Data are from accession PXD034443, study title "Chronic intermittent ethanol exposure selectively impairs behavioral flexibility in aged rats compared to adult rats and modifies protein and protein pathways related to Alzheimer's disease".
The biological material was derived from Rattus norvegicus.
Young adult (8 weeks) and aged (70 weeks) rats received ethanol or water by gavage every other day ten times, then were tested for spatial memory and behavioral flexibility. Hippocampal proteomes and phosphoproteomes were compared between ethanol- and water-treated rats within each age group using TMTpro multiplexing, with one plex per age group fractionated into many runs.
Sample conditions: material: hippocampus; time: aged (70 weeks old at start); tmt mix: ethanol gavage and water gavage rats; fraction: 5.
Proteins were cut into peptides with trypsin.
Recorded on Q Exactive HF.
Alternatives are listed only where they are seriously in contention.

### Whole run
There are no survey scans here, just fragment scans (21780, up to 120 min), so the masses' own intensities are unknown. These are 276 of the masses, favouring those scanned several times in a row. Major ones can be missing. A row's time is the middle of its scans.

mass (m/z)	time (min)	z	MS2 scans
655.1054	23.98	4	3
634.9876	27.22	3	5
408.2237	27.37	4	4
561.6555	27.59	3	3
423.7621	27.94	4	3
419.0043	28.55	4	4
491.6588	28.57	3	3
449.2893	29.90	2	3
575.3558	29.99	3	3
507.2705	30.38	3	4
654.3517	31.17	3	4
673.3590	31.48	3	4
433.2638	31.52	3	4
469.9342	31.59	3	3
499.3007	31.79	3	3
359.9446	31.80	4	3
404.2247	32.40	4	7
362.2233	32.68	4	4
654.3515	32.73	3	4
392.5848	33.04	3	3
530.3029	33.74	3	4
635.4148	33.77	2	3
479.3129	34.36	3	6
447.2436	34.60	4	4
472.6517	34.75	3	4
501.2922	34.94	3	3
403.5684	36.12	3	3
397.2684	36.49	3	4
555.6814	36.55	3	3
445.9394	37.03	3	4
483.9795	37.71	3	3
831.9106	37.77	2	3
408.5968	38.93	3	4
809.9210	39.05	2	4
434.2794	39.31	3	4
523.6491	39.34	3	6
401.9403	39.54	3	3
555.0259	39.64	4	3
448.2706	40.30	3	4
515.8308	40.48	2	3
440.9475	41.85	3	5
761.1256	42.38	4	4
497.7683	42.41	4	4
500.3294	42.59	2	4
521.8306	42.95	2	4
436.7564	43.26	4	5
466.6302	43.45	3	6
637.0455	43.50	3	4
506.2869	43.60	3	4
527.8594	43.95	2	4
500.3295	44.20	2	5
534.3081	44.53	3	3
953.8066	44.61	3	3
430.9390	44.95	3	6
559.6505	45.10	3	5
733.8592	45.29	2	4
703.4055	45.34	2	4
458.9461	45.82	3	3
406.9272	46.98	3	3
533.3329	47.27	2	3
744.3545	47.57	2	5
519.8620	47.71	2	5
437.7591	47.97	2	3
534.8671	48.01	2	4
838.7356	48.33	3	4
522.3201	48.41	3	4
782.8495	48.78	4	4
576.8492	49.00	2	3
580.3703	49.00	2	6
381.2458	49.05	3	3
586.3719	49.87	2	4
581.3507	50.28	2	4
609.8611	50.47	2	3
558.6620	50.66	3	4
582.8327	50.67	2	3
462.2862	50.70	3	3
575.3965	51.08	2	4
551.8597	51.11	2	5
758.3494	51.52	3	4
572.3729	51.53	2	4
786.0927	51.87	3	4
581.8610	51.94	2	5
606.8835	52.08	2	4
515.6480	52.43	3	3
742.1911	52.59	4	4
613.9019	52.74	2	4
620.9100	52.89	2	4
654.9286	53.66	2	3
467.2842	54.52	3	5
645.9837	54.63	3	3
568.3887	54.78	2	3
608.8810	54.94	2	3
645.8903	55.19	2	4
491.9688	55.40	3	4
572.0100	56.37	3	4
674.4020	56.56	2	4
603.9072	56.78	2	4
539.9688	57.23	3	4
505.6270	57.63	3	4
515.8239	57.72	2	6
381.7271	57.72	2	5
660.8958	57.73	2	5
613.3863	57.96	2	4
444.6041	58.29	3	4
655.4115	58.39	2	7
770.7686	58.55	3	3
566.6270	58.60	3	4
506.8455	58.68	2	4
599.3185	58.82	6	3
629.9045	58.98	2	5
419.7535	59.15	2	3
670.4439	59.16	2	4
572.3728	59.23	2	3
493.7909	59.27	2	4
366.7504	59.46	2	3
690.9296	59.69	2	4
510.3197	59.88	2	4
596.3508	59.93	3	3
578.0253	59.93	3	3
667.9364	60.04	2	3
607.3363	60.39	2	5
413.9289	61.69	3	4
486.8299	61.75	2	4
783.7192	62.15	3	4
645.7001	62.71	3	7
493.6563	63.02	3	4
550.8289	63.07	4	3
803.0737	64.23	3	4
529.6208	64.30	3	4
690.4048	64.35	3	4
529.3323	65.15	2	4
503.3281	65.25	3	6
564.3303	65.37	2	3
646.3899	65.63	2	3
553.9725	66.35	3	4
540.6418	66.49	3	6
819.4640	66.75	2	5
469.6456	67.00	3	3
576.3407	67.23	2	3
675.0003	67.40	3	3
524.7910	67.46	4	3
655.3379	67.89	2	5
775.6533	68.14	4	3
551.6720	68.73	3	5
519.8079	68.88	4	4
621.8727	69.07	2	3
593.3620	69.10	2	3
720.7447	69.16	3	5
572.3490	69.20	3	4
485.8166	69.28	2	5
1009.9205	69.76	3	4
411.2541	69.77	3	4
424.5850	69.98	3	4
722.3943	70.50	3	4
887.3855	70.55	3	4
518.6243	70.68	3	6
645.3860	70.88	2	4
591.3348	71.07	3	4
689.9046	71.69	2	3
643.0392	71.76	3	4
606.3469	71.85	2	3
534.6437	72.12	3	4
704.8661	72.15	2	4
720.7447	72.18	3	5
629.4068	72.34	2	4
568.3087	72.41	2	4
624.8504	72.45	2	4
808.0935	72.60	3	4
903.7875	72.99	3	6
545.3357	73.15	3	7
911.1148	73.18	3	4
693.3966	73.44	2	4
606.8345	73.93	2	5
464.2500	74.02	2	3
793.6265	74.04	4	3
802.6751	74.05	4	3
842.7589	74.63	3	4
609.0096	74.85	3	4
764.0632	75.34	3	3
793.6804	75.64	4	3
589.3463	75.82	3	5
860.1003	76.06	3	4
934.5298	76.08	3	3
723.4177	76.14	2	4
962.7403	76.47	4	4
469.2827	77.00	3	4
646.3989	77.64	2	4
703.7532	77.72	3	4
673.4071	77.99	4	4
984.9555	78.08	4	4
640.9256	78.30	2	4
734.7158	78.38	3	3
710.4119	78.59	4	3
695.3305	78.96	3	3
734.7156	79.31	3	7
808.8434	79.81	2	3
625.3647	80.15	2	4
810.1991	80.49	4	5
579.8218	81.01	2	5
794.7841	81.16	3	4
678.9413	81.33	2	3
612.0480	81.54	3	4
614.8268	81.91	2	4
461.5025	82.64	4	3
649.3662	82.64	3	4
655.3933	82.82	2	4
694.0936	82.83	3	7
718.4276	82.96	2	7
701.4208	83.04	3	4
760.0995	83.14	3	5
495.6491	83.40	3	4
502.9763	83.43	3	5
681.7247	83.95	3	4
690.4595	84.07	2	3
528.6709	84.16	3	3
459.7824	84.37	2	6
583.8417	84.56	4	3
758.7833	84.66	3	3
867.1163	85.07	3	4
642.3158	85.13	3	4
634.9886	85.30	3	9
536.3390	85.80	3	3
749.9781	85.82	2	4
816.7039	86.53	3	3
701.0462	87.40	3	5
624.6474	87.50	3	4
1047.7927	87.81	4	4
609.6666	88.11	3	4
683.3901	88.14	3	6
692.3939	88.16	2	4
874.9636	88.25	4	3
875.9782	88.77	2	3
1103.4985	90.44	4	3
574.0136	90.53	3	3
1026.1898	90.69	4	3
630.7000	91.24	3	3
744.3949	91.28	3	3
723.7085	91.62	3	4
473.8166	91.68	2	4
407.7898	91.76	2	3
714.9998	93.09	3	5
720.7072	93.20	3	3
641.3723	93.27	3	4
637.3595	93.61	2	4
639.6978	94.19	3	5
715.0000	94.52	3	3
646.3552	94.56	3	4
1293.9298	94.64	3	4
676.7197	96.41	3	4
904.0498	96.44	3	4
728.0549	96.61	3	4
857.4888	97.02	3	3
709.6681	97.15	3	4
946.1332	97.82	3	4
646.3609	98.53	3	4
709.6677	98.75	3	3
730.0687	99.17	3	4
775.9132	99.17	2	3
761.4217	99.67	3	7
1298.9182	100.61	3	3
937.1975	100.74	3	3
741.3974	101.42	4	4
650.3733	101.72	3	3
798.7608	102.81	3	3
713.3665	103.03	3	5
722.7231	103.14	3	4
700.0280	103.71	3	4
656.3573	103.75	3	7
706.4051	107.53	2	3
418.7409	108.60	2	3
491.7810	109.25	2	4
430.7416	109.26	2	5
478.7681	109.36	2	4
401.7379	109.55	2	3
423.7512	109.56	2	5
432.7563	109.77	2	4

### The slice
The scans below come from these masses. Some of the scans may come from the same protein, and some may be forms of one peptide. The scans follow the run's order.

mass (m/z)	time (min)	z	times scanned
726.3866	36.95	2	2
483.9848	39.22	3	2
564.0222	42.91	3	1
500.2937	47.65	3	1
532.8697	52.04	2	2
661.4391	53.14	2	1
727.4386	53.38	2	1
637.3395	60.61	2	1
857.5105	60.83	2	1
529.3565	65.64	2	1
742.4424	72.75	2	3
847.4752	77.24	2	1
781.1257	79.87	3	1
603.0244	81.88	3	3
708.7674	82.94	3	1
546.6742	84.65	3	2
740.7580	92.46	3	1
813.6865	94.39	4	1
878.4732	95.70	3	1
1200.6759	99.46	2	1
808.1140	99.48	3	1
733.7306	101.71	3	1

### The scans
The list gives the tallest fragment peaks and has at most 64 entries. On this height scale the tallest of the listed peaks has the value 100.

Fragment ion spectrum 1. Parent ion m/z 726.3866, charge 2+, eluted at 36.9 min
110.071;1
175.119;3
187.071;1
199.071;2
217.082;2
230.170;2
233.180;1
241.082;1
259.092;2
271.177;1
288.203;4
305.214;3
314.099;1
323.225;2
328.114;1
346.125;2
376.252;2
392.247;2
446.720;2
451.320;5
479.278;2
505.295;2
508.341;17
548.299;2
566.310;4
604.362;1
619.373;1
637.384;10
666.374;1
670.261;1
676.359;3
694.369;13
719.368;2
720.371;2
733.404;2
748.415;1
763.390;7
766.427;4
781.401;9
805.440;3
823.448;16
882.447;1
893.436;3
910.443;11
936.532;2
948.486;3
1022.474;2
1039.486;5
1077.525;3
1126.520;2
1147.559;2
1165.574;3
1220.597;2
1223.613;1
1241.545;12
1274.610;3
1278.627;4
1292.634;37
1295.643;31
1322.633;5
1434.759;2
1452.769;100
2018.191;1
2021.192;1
Ions assigned: y2 (288.203), y1 (175.119), whole tag (305.214), b1 (376.252), b4 (733.404), b2 (505.295), y7 (719.368), b3 (604.362), y2-NH3 (271.177)
Peptide call: [TMTpro]-AEVEAGSSELR (prob. 90%)
Source protein: Gasdermin domain containing 1 (Predicted), isoform CRA_a (Gsdmd, A6HS22)

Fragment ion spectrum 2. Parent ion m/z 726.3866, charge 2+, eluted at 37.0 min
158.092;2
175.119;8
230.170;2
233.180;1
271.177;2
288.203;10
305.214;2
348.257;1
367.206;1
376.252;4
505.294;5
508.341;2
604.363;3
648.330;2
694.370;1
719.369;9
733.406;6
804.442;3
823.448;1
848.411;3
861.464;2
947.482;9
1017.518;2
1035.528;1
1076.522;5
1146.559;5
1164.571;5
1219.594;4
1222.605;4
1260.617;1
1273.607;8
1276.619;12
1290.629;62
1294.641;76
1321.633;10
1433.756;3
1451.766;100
Same precursor as scan 1 and at about the same time. The peaks in common include that scan's b1, b2, b3, b4, y1, y2 and y7.
Ions assigned: p (1451.766), y2 (288.203), y7 (719.369), y9 (947.482), y1 (175.119), b4 (733.406), y10 (1076.522), b9-H2O (1146.559), b9 (1164.571), b2 (505.294), b1 (376.252), y8 (848.411), b5 (804.442), b3 (604.363), b6 (861.464), y6 (648.330), y2-NH3 (271.177), b8-H2O (1017.518), y1-NH3 (158.092), whole tag (305.214), a1 (348.257), b8 (1035.528)
Peptide call: [TMTpro]-AEVEAGSSELR (prob. 99%)
Source protein: Gasdermin domain containing 1 (Predicted), isoform CRA_a (Gsdmd, A6HS22)

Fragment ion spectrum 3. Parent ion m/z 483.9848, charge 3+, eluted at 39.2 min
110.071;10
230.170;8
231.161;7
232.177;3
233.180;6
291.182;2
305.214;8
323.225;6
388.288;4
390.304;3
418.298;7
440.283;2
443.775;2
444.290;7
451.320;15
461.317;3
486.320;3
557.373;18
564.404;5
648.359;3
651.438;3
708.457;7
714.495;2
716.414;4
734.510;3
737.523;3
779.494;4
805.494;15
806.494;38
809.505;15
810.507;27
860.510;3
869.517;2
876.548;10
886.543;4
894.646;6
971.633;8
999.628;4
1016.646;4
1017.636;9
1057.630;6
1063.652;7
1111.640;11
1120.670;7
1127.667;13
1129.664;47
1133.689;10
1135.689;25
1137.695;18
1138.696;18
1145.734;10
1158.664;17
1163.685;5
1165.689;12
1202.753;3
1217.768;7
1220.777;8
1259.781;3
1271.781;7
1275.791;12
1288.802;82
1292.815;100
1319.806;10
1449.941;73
Ions assigned: p (1449.941), b2-NH3 (557.373), y1 (451.320), y6 (876.548), whole tag (305.214), a7 (971.633), y4 (708.457), b1 2+ (231.161), y2 (564.404), b6 (886.543), b7 (999.628), y5 (779.494), y3 (651.438), b1 (461.317), b6-NH3 (869.517), b6 2+ (443.775)
Peptide call: [TMTpro]-RIPAGSLK[TMTpro] (prob. 90%)
Source protein: Secretogranin-2 (Scg2, P10362)

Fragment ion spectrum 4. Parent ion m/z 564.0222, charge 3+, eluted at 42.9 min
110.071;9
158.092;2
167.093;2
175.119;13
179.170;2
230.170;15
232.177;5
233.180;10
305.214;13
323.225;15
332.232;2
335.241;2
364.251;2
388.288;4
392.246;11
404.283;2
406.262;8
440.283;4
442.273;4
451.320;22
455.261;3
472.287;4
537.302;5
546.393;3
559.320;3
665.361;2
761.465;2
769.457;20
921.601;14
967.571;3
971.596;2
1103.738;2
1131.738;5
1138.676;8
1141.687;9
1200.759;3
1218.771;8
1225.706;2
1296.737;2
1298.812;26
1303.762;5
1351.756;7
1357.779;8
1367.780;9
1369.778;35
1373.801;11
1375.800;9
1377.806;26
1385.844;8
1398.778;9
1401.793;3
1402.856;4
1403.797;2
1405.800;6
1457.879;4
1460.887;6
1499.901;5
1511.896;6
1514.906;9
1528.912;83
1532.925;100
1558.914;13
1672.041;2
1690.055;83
Ions assigned: p (1690.055), y9 (1298.812), y7 (769.457), b3 (921.601), whole tag (305.214), y1 (175.119), b1 (392.246), b6 (1218.771), b5 (1131.738), y4 (472.287), b8 (1402.856), y5 (559.320), y4-NH3 (455.261), b6-H2O (1200.759), a1 (364.251), a5 (1103.738), y1-NH3 (158.092)
Peptide call: [TMTpro]-SPK[TMTpro]PLSPSLR (prob. 99%)
Source protein: LIM domain and actin-binding protein 1 (Lima1, F1LR10)

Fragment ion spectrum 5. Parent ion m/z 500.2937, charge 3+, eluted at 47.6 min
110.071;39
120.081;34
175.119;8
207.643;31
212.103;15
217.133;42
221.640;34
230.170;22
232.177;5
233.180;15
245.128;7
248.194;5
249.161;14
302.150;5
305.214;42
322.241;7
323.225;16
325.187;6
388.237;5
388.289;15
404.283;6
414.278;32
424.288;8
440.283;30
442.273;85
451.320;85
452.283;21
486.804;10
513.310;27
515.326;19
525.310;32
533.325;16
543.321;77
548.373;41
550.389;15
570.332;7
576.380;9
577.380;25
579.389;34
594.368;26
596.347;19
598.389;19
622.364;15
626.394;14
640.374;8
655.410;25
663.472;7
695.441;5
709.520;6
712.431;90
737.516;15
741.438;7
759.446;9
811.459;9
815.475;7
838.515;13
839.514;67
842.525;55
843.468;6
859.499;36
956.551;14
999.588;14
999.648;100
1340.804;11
Ions assigned: y3 (712.431), y1 (451.320), b2 (543.321), whole tag (305.214), imm H (110.071), y4 (859.499), imm F (120.081), b2-H2O (525.310), a2 (515.326), y2 (598.389), b3-H2O (622.364), y5 (956.551), b3 (640.374)
Peptide call: [TMTpro]-THPFNFK[TMTpro] (prob. 45%) or [TMTpro]-THFPNFK[TMTpro] (prob. 25%) or anything else (prob. 30%)
The order of two neighbouring residues is in doubt.

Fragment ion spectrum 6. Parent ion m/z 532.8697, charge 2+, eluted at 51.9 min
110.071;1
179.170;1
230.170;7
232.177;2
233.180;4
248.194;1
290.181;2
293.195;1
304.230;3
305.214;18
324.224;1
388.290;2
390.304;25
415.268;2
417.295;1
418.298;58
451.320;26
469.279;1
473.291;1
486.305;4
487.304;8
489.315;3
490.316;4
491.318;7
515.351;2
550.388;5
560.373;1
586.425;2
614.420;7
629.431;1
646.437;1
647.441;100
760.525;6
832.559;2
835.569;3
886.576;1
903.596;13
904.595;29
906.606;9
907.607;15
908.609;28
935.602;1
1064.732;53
Ions assigned: none
Peptide call: no peptide assigned

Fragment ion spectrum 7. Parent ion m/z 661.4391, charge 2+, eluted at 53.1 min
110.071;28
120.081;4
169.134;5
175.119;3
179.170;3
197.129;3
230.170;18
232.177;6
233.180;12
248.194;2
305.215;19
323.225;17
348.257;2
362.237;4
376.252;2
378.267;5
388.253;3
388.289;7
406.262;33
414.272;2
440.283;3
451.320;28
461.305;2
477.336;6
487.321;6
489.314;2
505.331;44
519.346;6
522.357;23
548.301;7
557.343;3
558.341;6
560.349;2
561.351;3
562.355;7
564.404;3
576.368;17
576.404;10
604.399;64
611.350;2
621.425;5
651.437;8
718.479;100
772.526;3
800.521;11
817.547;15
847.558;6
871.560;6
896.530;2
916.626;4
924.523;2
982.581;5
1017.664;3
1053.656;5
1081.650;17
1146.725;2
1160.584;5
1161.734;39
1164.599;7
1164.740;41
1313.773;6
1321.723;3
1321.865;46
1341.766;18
Ions assigned: y4 (718.479), b3 (604.399), p (1321.865), b2 (505.331), b1 (406.262), y1 (451.320), y2 (522.357), whole tag (305.215), y5 (817.547), b5 (800.521), a3 (576.404), b2-H2O (487.321), b6 (871.560), a2 (477.336), internal VP-CO (169.134), a1 (378.267), y3 (621.425), internal VP (197.129), a5 (772.526)
Peptide call: [TMTpro]-TVVPVAK[TMTpro] (prob. 99%)
Source protein: Ketimine reductase mu-crystallin (Crym, Q9QYU4)

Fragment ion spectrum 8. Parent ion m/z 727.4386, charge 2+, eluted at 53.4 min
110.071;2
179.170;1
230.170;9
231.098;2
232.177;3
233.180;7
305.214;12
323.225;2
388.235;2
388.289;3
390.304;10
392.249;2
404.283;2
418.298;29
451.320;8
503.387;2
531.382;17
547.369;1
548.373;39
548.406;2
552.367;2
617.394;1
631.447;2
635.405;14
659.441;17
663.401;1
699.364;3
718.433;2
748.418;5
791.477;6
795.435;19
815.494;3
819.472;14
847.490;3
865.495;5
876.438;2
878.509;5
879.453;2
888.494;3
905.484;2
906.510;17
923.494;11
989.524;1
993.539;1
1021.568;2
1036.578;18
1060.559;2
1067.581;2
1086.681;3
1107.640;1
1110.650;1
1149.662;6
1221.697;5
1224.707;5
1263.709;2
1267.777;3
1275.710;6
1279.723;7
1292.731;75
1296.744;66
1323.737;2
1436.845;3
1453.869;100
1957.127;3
Ions assigned: p (1453.869), y2 (548.373), b1 (418.298), y4 (795.435), y6 (1036.578), b5 (906.510), b2 (531.382), b3 (659.441), y3 (635.405), b4 (819.472), whole tag (305.214), y5 (923.494), a1 (390.304), y1 (451.320), a4 (791.477), a5 (878.509), b5-H2O (888.494), a3 (631.447), y5-H2O (905.484), a2 (503.387), p-H2O 2+ (718.433), y3-H2O (617.394)
Peptide call: [TMTpro]-LLQC[Carbamidomethyl]SPK[TMTpro] (prob. 99%)
Source protein: Cyclin-dependent kinase 14 (Cdk14, A0A8I6A7V5)

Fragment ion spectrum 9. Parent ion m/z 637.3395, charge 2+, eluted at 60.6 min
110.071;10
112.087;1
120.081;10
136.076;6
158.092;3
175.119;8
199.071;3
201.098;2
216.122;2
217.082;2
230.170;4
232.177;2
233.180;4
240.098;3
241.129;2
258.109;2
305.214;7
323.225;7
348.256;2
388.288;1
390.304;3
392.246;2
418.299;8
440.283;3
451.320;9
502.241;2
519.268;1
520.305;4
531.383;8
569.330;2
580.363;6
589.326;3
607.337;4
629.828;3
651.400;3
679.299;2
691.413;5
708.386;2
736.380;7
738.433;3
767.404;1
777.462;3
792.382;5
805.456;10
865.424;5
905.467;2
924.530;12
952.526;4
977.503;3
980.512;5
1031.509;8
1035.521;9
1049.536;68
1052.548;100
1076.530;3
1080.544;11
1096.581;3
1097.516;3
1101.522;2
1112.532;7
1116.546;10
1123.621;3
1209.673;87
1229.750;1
Ions assigned: a5 (924.530), imm F (120.081), b4 (805.456), y1 (175.119), b1 (418.299), b2 (531.383), whole tag (305.214), y6-CH4SO (792.382), b3 (691.413), b5 (952.526), a4 (777.462), a1 (390.304), y1-NH3 (158.092), y5-CH4SO (679.299), imm R-NH3 (112.087), y4-CH4SO (519.268)
Peptide call: [TMTpro]-LLC[Carbamidomethyl]NFM[Oxidation]R (prob. 90%)
Source protein: Proteasome subunit alpha type-1 (Psma1, P18420)

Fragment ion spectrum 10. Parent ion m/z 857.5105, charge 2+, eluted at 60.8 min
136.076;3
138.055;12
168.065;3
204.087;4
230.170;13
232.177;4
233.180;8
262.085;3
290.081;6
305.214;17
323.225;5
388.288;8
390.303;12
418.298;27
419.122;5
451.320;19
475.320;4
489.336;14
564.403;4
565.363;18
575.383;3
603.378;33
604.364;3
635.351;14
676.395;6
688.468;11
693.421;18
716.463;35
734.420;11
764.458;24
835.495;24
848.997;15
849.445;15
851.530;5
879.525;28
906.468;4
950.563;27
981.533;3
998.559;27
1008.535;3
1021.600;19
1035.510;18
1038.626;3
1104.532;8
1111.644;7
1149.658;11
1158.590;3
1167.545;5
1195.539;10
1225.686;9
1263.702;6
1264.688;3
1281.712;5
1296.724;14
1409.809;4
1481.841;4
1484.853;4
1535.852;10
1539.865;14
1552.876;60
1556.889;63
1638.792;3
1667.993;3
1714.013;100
Ions assigned: p (1714.013), b4 (716.463), b3 (603.378), b5 (879.525), y6 (998.559), b6 (950.563), b1 (418.298), y4 (764.458), y5 (835.495), b7 (1021.600), y1 (451.320), y3 (693.421), y2 (565.363), whole tag (305.214), p-NH3 2+ (848.997), b2 (489.336), y9 (1296.724), a1 (390.303), b8 (1149.658), a4 (688.468), y8 (1225.686), y7 (1111.644), b9 (1263.702), y3-NH3 (676.395), a5 (851.530), a3 (575.383), imm Y (136.076), y6-NH3 (981.533)
Peptide call: [TMTpro]-LANIYAAQNK[TMTpro] (prob. 99%)
Source protein: Tetratricopeptide repeat domain 19 (Ttc19, A0ABK0LKK9)

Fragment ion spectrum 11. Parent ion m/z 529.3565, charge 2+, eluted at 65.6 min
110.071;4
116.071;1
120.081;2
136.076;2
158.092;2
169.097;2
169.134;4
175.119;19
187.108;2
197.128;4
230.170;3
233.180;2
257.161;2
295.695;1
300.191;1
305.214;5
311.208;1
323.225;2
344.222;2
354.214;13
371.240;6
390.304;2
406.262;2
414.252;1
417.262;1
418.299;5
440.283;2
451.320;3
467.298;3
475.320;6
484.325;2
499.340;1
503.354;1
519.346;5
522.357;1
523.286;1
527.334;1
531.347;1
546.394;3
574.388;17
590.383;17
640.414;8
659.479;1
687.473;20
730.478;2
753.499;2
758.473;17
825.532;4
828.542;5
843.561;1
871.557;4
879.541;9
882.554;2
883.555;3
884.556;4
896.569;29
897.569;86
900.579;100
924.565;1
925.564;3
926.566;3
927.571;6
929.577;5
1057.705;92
Ions assigned: p (1057.705), b4 (687.473), y1 (175.119), b3 (574.388), y3-NH3 (354.214), y6 (640.414), b2 (475.320), y3 (371.240), b1 (418.299), whole tag (305.214), a3 (546.394), y4-NH3 (467.298), y2-NH3 (257.161), a1 (390.304), y1-NH3 (158.092), y4 (484.325), a4 (659.479)
Peptide call: [TMTpro]-LGVLPVR (prob. 98%)
Source protein: Rho guanine nucleotide exchange factor 10 (Arhgef10, A6IWD5)

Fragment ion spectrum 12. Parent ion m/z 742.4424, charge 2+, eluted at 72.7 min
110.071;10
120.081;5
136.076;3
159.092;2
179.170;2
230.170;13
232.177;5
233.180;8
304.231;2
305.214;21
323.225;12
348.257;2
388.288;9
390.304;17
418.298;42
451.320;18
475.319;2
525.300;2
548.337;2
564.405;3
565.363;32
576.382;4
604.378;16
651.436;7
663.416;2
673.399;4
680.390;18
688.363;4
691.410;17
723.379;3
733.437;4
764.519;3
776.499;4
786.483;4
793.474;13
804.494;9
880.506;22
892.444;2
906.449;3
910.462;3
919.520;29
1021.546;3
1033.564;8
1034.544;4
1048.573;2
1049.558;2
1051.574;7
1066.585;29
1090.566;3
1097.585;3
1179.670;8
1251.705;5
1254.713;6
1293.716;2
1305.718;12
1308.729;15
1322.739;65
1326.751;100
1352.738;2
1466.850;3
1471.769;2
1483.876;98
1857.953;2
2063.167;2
Ions assigned: p (1483.876), b1 (418.298), y2 (565.363), y6 (1066.585), b5 (919.520), y5 (880.506), whole tag (305.214), y1 (451.320), y3 (680.390), a1 (390.304), b3 (691.410), b2 (604.378), y4 (793.474), b4 (804.494), b6 (1033.564), a4 (776.499), a2 (576.382), b3-H2O (673.399), p-H2O 2+ (733.437), b4-H2O (786.483), y2-NH3 (548.337), y6-NH3 (1049.558), a3 (663.416), y6-H2O (1048.573), imm W (159.092)
Peptide call: [TMTpro]-LWSLDNK[TMTpro] (prob. 99%)
Source protein: Striatin 4 (Strn4, A0A8I6AK86)

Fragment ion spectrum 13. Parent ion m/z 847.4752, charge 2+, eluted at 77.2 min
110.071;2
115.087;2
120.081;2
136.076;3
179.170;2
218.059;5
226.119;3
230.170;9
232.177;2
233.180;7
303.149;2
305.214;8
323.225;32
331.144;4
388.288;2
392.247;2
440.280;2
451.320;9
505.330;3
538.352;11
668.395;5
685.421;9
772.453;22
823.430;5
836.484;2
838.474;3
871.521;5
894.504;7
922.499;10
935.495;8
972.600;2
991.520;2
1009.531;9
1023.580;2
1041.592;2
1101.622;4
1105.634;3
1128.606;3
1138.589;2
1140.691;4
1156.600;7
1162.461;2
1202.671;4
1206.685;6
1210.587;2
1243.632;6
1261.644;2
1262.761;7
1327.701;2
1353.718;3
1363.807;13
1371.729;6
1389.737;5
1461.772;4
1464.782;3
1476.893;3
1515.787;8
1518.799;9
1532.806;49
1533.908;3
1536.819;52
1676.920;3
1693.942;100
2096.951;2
Ions assigned: p (1693.942), y4 (772.453), y2 (538.352), b6 (922.499), b7 (1009.531), y3 (685.421), y1 (451.320), whole tag (305.214), a6 (894.504), b8 (1156.600), b9 (1243.632), y3-NH3 (668.395), p-H2O 2+ (838.474), a8 (1128.606), b8-H2O (1138.589), b7-H2O (991.520), imm F (120.081), b1 (392.247)
Peptide call: [TMTpro]-STNIMASFSK[TMTpro] (prob. 99%)
Source protein: Potassium-transporting ATPase alpha chain 2 (Atp12a, P54708)

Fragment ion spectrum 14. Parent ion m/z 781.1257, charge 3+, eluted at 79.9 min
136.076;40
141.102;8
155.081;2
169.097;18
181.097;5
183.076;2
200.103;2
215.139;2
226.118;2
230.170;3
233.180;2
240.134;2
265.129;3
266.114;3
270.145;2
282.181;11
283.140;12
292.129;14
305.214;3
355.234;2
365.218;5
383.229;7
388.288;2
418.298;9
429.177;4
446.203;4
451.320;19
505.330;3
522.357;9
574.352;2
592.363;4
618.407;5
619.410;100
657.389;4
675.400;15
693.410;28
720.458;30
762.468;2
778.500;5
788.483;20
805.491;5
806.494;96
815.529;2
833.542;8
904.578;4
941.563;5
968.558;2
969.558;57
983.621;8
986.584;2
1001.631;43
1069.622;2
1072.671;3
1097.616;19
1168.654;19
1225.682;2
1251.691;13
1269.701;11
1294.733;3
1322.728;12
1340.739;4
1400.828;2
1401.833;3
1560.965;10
Ions assigned: y3 (619.410), b5 (806.494), b6 (969.558), y7 (1001.631), imm Y (136.076), y4 (720.458), b4 (693.410), b5-H2O (788.483), b8 (1168.654), y1 (451.320), b7 (1097.616), internal AP (169.097), b4-H2O (675.400), internal YQ (292.129), b9-H2O (1251.691), b10-H2O (1322.728), internal PAL (282.181), b9 (1269.701), b1 (418.298), y2 (522.357), internal AP-CO (141.102), y5 (833.542), y7-H2O (983.621), internal PALT (383.229), a6 (941.563), a5 (778.500), b10 (1340.739), b3 (592.363), y6 (904.578), whole tag (305.214), b2 (505.330), y8 (1072.671), a7 (1069.622), y5-H2O (815.529), internal TL (215.139), internal QA (200.103), b3-H2O (574.352), internal APA (240.134), internal TAP (270.145)
Peptide call: [TMTpro]-ISSTLYQATAPALTPAK[TMTpro] (prob. 99%)
Source protein: Dolichyl-diphosphooligosaccharide--protein glycosyltransferase subunit KCP2 (Krtcap2, B2RZC9)

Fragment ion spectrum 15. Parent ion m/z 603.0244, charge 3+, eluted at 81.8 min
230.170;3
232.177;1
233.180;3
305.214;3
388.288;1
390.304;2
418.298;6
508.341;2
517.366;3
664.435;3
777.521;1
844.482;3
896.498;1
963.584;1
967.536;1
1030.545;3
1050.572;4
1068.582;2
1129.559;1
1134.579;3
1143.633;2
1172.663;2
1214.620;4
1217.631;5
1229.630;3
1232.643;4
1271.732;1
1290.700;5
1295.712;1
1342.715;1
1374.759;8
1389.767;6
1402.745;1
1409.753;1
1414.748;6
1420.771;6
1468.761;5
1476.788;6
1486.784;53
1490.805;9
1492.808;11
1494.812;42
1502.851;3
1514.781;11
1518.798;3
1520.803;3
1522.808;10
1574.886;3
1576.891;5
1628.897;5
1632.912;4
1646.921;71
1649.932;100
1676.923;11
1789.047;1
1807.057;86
Ions assigned: p (1807.057), y9 (1389.767), b1 (418.298), whole tag (305.214), y3 (664.435), b6 (1030.545), a1 (390.304), b7 (1143.633), y4 (777.521)
Peptide call: [TMTpro]-LDM[Oxidation]HRGLGRK[TMTpro] (prob. 90%)
Source protein: Paracaspase (Malt1, D4A980)

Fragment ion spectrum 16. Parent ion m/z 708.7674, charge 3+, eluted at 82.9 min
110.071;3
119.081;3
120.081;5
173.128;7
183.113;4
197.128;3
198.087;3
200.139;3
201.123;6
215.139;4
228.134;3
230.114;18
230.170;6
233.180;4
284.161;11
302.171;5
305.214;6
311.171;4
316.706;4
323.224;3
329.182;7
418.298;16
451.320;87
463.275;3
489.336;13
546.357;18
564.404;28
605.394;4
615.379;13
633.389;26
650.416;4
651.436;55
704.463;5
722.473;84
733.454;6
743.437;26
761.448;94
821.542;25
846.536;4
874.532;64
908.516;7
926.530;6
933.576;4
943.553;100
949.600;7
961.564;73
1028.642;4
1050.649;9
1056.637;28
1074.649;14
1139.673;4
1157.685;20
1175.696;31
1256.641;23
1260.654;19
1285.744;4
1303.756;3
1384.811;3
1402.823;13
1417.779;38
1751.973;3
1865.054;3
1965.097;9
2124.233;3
Ions assigned: b7-H2O (943.553), b5 (761.448), y1 (451.320), y4 (722.473), b7 (961.564), b6 (874.532), y3 (651.436), b9 (1175.696), y2 (564.404), b8-H2O (1056.637), b5-H2O (743.437), b4 (633.389), y5 (821.542), b9-H2O (1157.685), internal TQ (230.114), b3 (546.357), b1 (418.298), b8 (1074.649), b4-H2O (615.379), b2 (489.336), b11 (1402.823), internal SIT-H2O (284.161), y7 (1050.649), internal LS-CO (173.128), y6 (949.600), internal SQL (329.182), internal LS (201.123), a5 (733.454), whole tag (305.214), y4-H2O (704.463), internal SIT (302.171), a6 (846.536), b10-H2O (1285.744), internal SQL-H2O (311.171), internal IT (215.139), internal LS-H2O (183.113), a4 (605.394), internal QV-CO (200.139), internal QV (228.134), internal IT-H2O (197.128), b11-H2O (1384.811), b10 (1303.756)
Peptide call: [TMTpro]-LAGSQLSITQVASIK[TMTpro] (prob. 99%)
Source protein: RAS protein activator like 2 (Rasal2, A0A8I6ABU3)

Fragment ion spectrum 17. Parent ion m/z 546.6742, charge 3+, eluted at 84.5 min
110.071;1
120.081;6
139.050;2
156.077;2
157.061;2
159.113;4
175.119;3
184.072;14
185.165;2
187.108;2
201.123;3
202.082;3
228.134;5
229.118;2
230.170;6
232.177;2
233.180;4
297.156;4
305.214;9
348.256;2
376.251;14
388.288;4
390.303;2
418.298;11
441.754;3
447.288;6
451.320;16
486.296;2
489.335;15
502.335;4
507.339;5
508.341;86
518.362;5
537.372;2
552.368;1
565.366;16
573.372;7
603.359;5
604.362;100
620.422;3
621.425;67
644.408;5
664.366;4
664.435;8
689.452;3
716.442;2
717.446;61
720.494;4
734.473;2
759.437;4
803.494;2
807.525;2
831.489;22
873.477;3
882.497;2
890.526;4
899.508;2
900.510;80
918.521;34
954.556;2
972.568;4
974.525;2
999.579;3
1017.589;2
Ions assigned: b3 (604.362), y2 (508.341), b6-H2O (900.510), y3 (621.425), b4 (717.446), b6 (918.521), b5 (831.489), y1 (451.320), b2 (489.335), b1 (376.251), internal NS-H2O (184.072), whole tag (305.214), internal LN (228.134), a6 (890.526), internal SV-CO (159.113), y4 (720.494), a4 (689.452), internal NS (202.082), b7-H2O (999.579), internal LD-CO (201.123), a1 (348.256), internal LD (229.118), y5 (807.525), b7 (1017.589), a5 (803.494), internal SV (187.108)
Peptide call: [TMTpro]-ALDLNSVLGK[TMTpro] (prob. 99%)
Source protein: Aminoacyl tRNA synthase complex-interacting multifunctional protein 2 (Aimp2, Q32PX2)

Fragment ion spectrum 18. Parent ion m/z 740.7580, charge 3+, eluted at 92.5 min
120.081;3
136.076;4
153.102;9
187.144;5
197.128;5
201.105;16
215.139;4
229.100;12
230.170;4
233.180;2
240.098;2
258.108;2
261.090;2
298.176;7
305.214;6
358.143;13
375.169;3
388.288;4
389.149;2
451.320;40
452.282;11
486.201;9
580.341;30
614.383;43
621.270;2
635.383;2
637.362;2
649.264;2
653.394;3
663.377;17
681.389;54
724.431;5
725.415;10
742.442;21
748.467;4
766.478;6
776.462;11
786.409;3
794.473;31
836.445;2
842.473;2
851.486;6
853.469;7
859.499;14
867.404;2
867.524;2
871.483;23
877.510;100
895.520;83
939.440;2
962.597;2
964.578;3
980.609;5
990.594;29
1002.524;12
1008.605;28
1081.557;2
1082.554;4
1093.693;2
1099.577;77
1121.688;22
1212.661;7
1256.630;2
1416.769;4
Ions assigned: b5-H2O (877.510), b5 (895.520), y6 (1099.577), b3 (681.389), y2 (614.383), y1 (451.320), b4 (794.473), b2 (580.341), b6-H2O (990.594), b6 (1008.605), y4 (871.483), b7 (1121.688), y3 (742.442), y8 2+ (663.377), internal PM-CO (201.105), internal PME (358.143), internal PM (229.100), y5 (1002.524), b1 (452.282), b4-H2O (776.462), y3-NH3 (725.415), internal PMEQ (486.201), y7 (1212.661), y4-H2O (853.469), a4 (766.478), whole tag (305.214), y3-H2O (724.431), a6 (980.609), internal TI-H2O (197.128), internal TI-CO (187.144), y6-NH3 (1082.554), imm Y (136.076), internal TI (215.139), a3 (653.394), imm F (120.081), internal ME (261.090), internal PMEQY (649.264), y6-H2O (1081.557), internal EQ-H2O (240.098), internal MEQ (389.149), internal EQ (258.108), a7 (1093.693), a5 (867.524)
Peptide call: [TMTpro]-FQTITILPMEQYK[TMTpro] (prob. 99%)
Source protein: RAS protein activator like 2 (Rasal2, A0A8I6ABU3)

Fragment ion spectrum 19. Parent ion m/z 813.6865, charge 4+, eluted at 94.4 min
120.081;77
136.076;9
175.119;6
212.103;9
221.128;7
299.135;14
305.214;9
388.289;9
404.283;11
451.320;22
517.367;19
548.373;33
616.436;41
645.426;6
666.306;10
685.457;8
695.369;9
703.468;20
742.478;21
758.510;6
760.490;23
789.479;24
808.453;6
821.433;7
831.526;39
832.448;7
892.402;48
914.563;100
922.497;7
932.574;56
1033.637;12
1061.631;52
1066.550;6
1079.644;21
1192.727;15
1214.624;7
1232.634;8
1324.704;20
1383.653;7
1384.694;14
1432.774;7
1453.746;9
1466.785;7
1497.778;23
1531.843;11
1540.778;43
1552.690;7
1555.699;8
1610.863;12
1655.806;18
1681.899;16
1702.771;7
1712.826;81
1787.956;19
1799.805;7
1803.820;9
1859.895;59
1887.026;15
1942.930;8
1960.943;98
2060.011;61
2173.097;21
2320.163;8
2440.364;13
Ions assigned: b7-H2O (914.563), y14 (1960.943), y12 (1712.826), imm F (120.081), y15 (2060.011), y13 (1859.895), b7 (932.574), b8-H2O (1061.631), y7 (892.402), y10 (1540.778), b3 (616.436), b6 (831.526), b5 (760.490), b8 (1079.644), b5-H2O (742.478), y16 (2173.097), y8 (1324.704), b4 (703.468), b2 (517.367), y11 (1655.806), b9 (1192.727), b18-NH3 (2440.364), b1 (404.283), y5 (666.306), whole tag (305.214), y9 (1453.746), y14-H2O (1942.930), b4-H2O (685.457), y17 (2320.163), y1 (175.119)
Peptide call: [TMTpro]-VLVSGATFLVTFGDSEK[TMTpro]PETMVC[Carbamidomethyl]R (prob. 99%)
Source protein: Zinc finger FYVE domain-containing protein 21 (Zfyve21, D3ZVP7)

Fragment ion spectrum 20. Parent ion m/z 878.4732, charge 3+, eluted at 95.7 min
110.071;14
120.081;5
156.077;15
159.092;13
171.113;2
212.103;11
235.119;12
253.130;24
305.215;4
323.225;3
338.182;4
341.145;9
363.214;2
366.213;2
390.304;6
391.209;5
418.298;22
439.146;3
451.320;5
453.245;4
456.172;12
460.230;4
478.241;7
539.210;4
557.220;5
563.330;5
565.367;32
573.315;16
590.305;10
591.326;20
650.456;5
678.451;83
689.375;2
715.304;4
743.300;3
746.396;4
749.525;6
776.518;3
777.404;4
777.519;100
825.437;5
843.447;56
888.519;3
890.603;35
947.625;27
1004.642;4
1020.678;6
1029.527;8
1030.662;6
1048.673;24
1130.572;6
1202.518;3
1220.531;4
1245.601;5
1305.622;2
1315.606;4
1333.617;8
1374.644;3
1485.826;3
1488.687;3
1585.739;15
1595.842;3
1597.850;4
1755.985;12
Ions assigned: b4 (777.519), b3 (678.451), y8 (843.447), b5 (890.603), b2 (565.367), b6 (947.625), b7 (1048.673), y2 (253.130), b1 (418.298), internal PGVHSL (591.326), y1 (156.077), y14 (1585.739), imm H (110.071), imm W (159.092), internal PNED (456.172), y2-H2O (235.119), internal PN (212.103), y5 (590.305), internal PNE (341.145), y9 (1029.527), internal PGVHS (478.241), a7 (1020.678), a4 (749.525), y10 (1130.572), a1 (390.304), b7-H2O (1030.662), a3 (650.456), y8-H2O (825.437), internal PGVH (391.209), imm F (120.081), internal PNEDT (557.220), y11 (1245.601), y4 (453.245), whole tag (305.215), y7 (746.396), internal HSL (338.182), y13 (1488.687), y12 (1374.644), internal PNEDTW (743.300), b11-H2O (1485.826), internal LG (171.113), y3 (366.213), y6 (689.375)
Peptide call: [TMTpro]-IFLVLGTPNEDTWPGVHSLPH (prob. 99%)
Source protein: Cyclin-dependent kinase 14 (Cdk14, A0A8I6A7V5)

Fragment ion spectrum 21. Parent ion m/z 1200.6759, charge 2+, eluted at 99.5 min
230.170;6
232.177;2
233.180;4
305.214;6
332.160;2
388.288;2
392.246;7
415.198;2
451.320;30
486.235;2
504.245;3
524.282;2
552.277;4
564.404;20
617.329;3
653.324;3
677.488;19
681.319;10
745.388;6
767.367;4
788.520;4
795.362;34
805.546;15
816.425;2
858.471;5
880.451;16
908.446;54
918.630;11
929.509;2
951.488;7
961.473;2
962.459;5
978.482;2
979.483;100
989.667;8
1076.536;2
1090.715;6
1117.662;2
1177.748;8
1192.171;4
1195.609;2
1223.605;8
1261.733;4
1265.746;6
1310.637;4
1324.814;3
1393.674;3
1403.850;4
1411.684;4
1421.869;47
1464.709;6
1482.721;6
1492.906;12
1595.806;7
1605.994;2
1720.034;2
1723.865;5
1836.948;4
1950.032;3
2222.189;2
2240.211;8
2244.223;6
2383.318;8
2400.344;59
Ions assigned: b6 (979.483), p (2400.344), b5 (908.446), y10 (1421.869), b4 (795.362), y1 (451.320), y2 (564.404), y3 (677.488), a5 (880.451), y4 (805.546), y11 (1492.906), y5 (918.630), b3 (681.319), y6 (989.667), y8 (1177.748), b8 (1223.605), b1 (392.246), b12 (1595.806), a6 (951.488), b11 (1482.721), b11-H2O (1464.709), whole tag (305.214), y7 (1090.715), b13 (1723.865), b6-NH3 (962.459), y4-NH3 (788.520), y10-H2O (1403.850), a4 (767.367), b14 (1836.948), b9 (1310.637), b2 (552.277), p-NH3 2+ (1192.171), b10 (1411.684), internal PFSTAL (617.329), a3 (653.324), internal PFSTA (504.245), b10-H2O (1393.674), b15 (1950.032), y9 (1324.814), y12 (1605.994), b7 (1076.536), a8 (1195.609), a2 (524.282), internal PFS (332.160), b6-H2O (961.473), y13 (1720.034)
Peptide call: [TMTpro]-SC[Carbamidomethyl]ENLAPFSTALQLLK[TMTpro] (prob. 99%)
Source protein: Aminoacyl tRNA synthase complex-interacting multifunctional protein 2 (Aimp2, Q32PX2)

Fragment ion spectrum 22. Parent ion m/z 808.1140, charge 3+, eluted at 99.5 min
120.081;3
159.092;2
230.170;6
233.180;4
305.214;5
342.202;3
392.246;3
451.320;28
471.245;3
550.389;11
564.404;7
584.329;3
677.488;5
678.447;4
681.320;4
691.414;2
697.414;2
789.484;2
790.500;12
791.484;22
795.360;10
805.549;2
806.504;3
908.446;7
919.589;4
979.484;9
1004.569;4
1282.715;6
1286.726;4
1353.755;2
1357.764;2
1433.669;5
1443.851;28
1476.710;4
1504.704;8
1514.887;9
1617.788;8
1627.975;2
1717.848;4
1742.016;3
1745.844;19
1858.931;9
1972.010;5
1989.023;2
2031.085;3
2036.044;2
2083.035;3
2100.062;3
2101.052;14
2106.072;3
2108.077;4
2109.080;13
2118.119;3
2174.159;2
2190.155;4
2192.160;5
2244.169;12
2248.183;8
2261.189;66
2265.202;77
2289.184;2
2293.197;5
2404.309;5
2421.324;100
Ions assigned: none
Peptide call: unassigned

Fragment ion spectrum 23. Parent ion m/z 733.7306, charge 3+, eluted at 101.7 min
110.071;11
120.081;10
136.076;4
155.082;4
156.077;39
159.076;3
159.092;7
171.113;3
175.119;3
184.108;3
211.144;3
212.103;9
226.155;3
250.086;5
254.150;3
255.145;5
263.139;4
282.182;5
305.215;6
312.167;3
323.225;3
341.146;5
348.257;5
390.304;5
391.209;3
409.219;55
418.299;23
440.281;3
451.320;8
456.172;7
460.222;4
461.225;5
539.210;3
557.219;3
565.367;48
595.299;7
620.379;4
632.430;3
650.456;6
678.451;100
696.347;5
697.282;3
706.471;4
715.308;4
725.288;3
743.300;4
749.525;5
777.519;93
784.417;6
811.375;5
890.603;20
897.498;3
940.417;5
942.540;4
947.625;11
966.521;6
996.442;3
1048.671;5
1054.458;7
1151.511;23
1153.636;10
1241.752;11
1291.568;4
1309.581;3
Relative to scan 20, this peptide measures about 434.23 Da lighter. The peaks in common include that scan's b1, b2, b3, b4, b5, b6, b7 and y1. Moved by the same mass: that scan's y6 to 255.145 (y2 here), y7 to 312.167 (y3 here), y8 to 409.219 (y4 here), y9 to 595.299 (y5 here), y10 to 696.347 (y6 here).
Ions assigned: b3 (678.451), b4 (777.519), y4 (409.219), b2 (565.367), y1 (156.077), y10 (1151.511), b1 (418.299), b5 (890.603), imm H (110.071), b6 (947.625), b9-H2O (1241.752), imm F (120.081), internal PN (212.103), internal PNED (456.172), y5 (595.299), imm W (159.092), y9 (1054.458), a3 (650.456), whole tag (305.215), y7 (811.375), a1 (390.304), a4 (749.525), internal PNE (341.146), y2 (255.145), y8 (940.417), y6 (696.347), b7 (1048.671), internal PNEDTW (743.300), internal PG (155.082), y12-H2O (1291.568), y4-H2O (391.209), y3 (312.167), internal LG (171.113), internal GT (159.076), internal PGV (254.150), internal PNEDT (557.219), internal PN-CO (184.108), y12 (1309.581)
Peptide call: [TMTpro]-IFLVLGTPNEDTWPGVH (prob. 99%)
Source protein: Cyclin-dependent kinase 14 (Cdk14, A0A8I6A7V5)

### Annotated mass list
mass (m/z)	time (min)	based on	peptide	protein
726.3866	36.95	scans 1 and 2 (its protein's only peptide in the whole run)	[TMTpro]-AEVEAGSSELR	Gsdmd (rests on one peptide)
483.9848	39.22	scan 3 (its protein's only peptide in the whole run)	[TMTpro]-RIPAGSLK[TMTpro]	Scg2 (rests on one peptide)
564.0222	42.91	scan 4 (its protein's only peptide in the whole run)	[TMTpro]-SPK[TMTpro]PLSPSLR	Lima1 (rests on one peptide)
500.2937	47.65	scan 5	[TMTpro]-THPFNFK[TMTpro] (only a guess)	-
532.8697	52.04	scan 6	not assigned	-
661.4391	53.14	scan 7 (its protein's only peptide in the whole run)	[TMTpro]-TVVPVAK[TMTpro]	Crym (rests on one peptide)
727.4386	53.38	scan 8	[TMTpro]-LLQC[Carbamidomethyl]SPK[TMTpro]	Cdk14
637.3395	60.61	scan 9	[TMTpro]-LLC[Carbamidomethyl]NFM[Oxidation]R	Psma1
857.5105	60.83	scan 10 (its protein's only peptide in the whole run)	[TMTpro]-LANIYAAQNK[TMTpro]	Ttc19 (rests on one peptide)
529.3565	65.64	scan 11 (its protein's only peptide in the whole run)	[TMTpro]-LGVLPVR	Arhgef10 (rests on one peptide)
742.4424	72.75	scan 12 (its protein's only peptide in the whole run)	[TMTpro]-LWSLDNK[TMTpro]	Strn4 (rests on one peptide)
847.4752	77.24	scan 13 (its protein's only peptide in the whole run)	[TMTpro]-STNIMASFSK[TMTpro]	Atp12a (rests on one peptide)
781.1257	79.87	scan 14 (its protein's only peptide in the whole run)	[TMTpro]-ISSTLYQATAPALTPAK[TMTpro]	Krtcap2 (rests on one peptide)
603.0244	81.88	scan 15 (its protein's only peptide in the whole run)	[TMTpro]-LDM[Oxidation]HRGLGRK[TMTpro]	Malt1 (rests on one peptide)
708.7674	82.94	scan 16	[TMTpro]-LAGSQLSITQVASIK[TMTpro]	Rasal2
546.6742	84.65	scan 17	[TMTpro]-ALDLNSVLGK[TMTpro]	Aimp2
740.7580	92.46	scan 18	[TMTpro]-FQTITILPMEQYK[TMTpro]	Rasal2
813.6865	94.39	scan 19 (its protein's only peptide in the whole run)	[TMTpro]-VLVSGATFLVTFGDSEK[TMTpro]PETMVC[Carbamidomethyl]R	Zfyve21 (rests on one peptide)
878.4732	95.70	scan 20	[TMTpro]-IFLVLGTPNEDTWPGVHSLPH	Cdk14
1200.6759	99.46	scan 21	[TMTpro]-SC[Carbamidomethyl]ENLAPFSTALQLLK[TMTpro]	Aimp2
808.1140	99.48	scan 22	not assigned	-
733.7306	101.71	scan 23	[TMTpro]-IFLVLGTPNEDTWPGVH	Cdk14

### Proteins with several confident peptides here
- Scans 8, 20 and 23: 3 peptides of Cyclin-dependent kinase 14 (Cdk14, A0A8I6A7V5). These scans cover residues 353-373 and 407-413 of its 477 residues.
- Scans 16 and 18: 2 peptides of RAS protein activator like 2 (Rasal2, A0A8I6ABU3). These scans cover residues 437-449 and 873-887 of its 1332 residues.
- Scans 17 and 21: 2 peptides of Aminoacyl tRNA synthase complex-interacting multifunctional protein 2 (Aimp2, Q32PX2). These scans cover residues 105-114 and 305-320 of its 320 residues.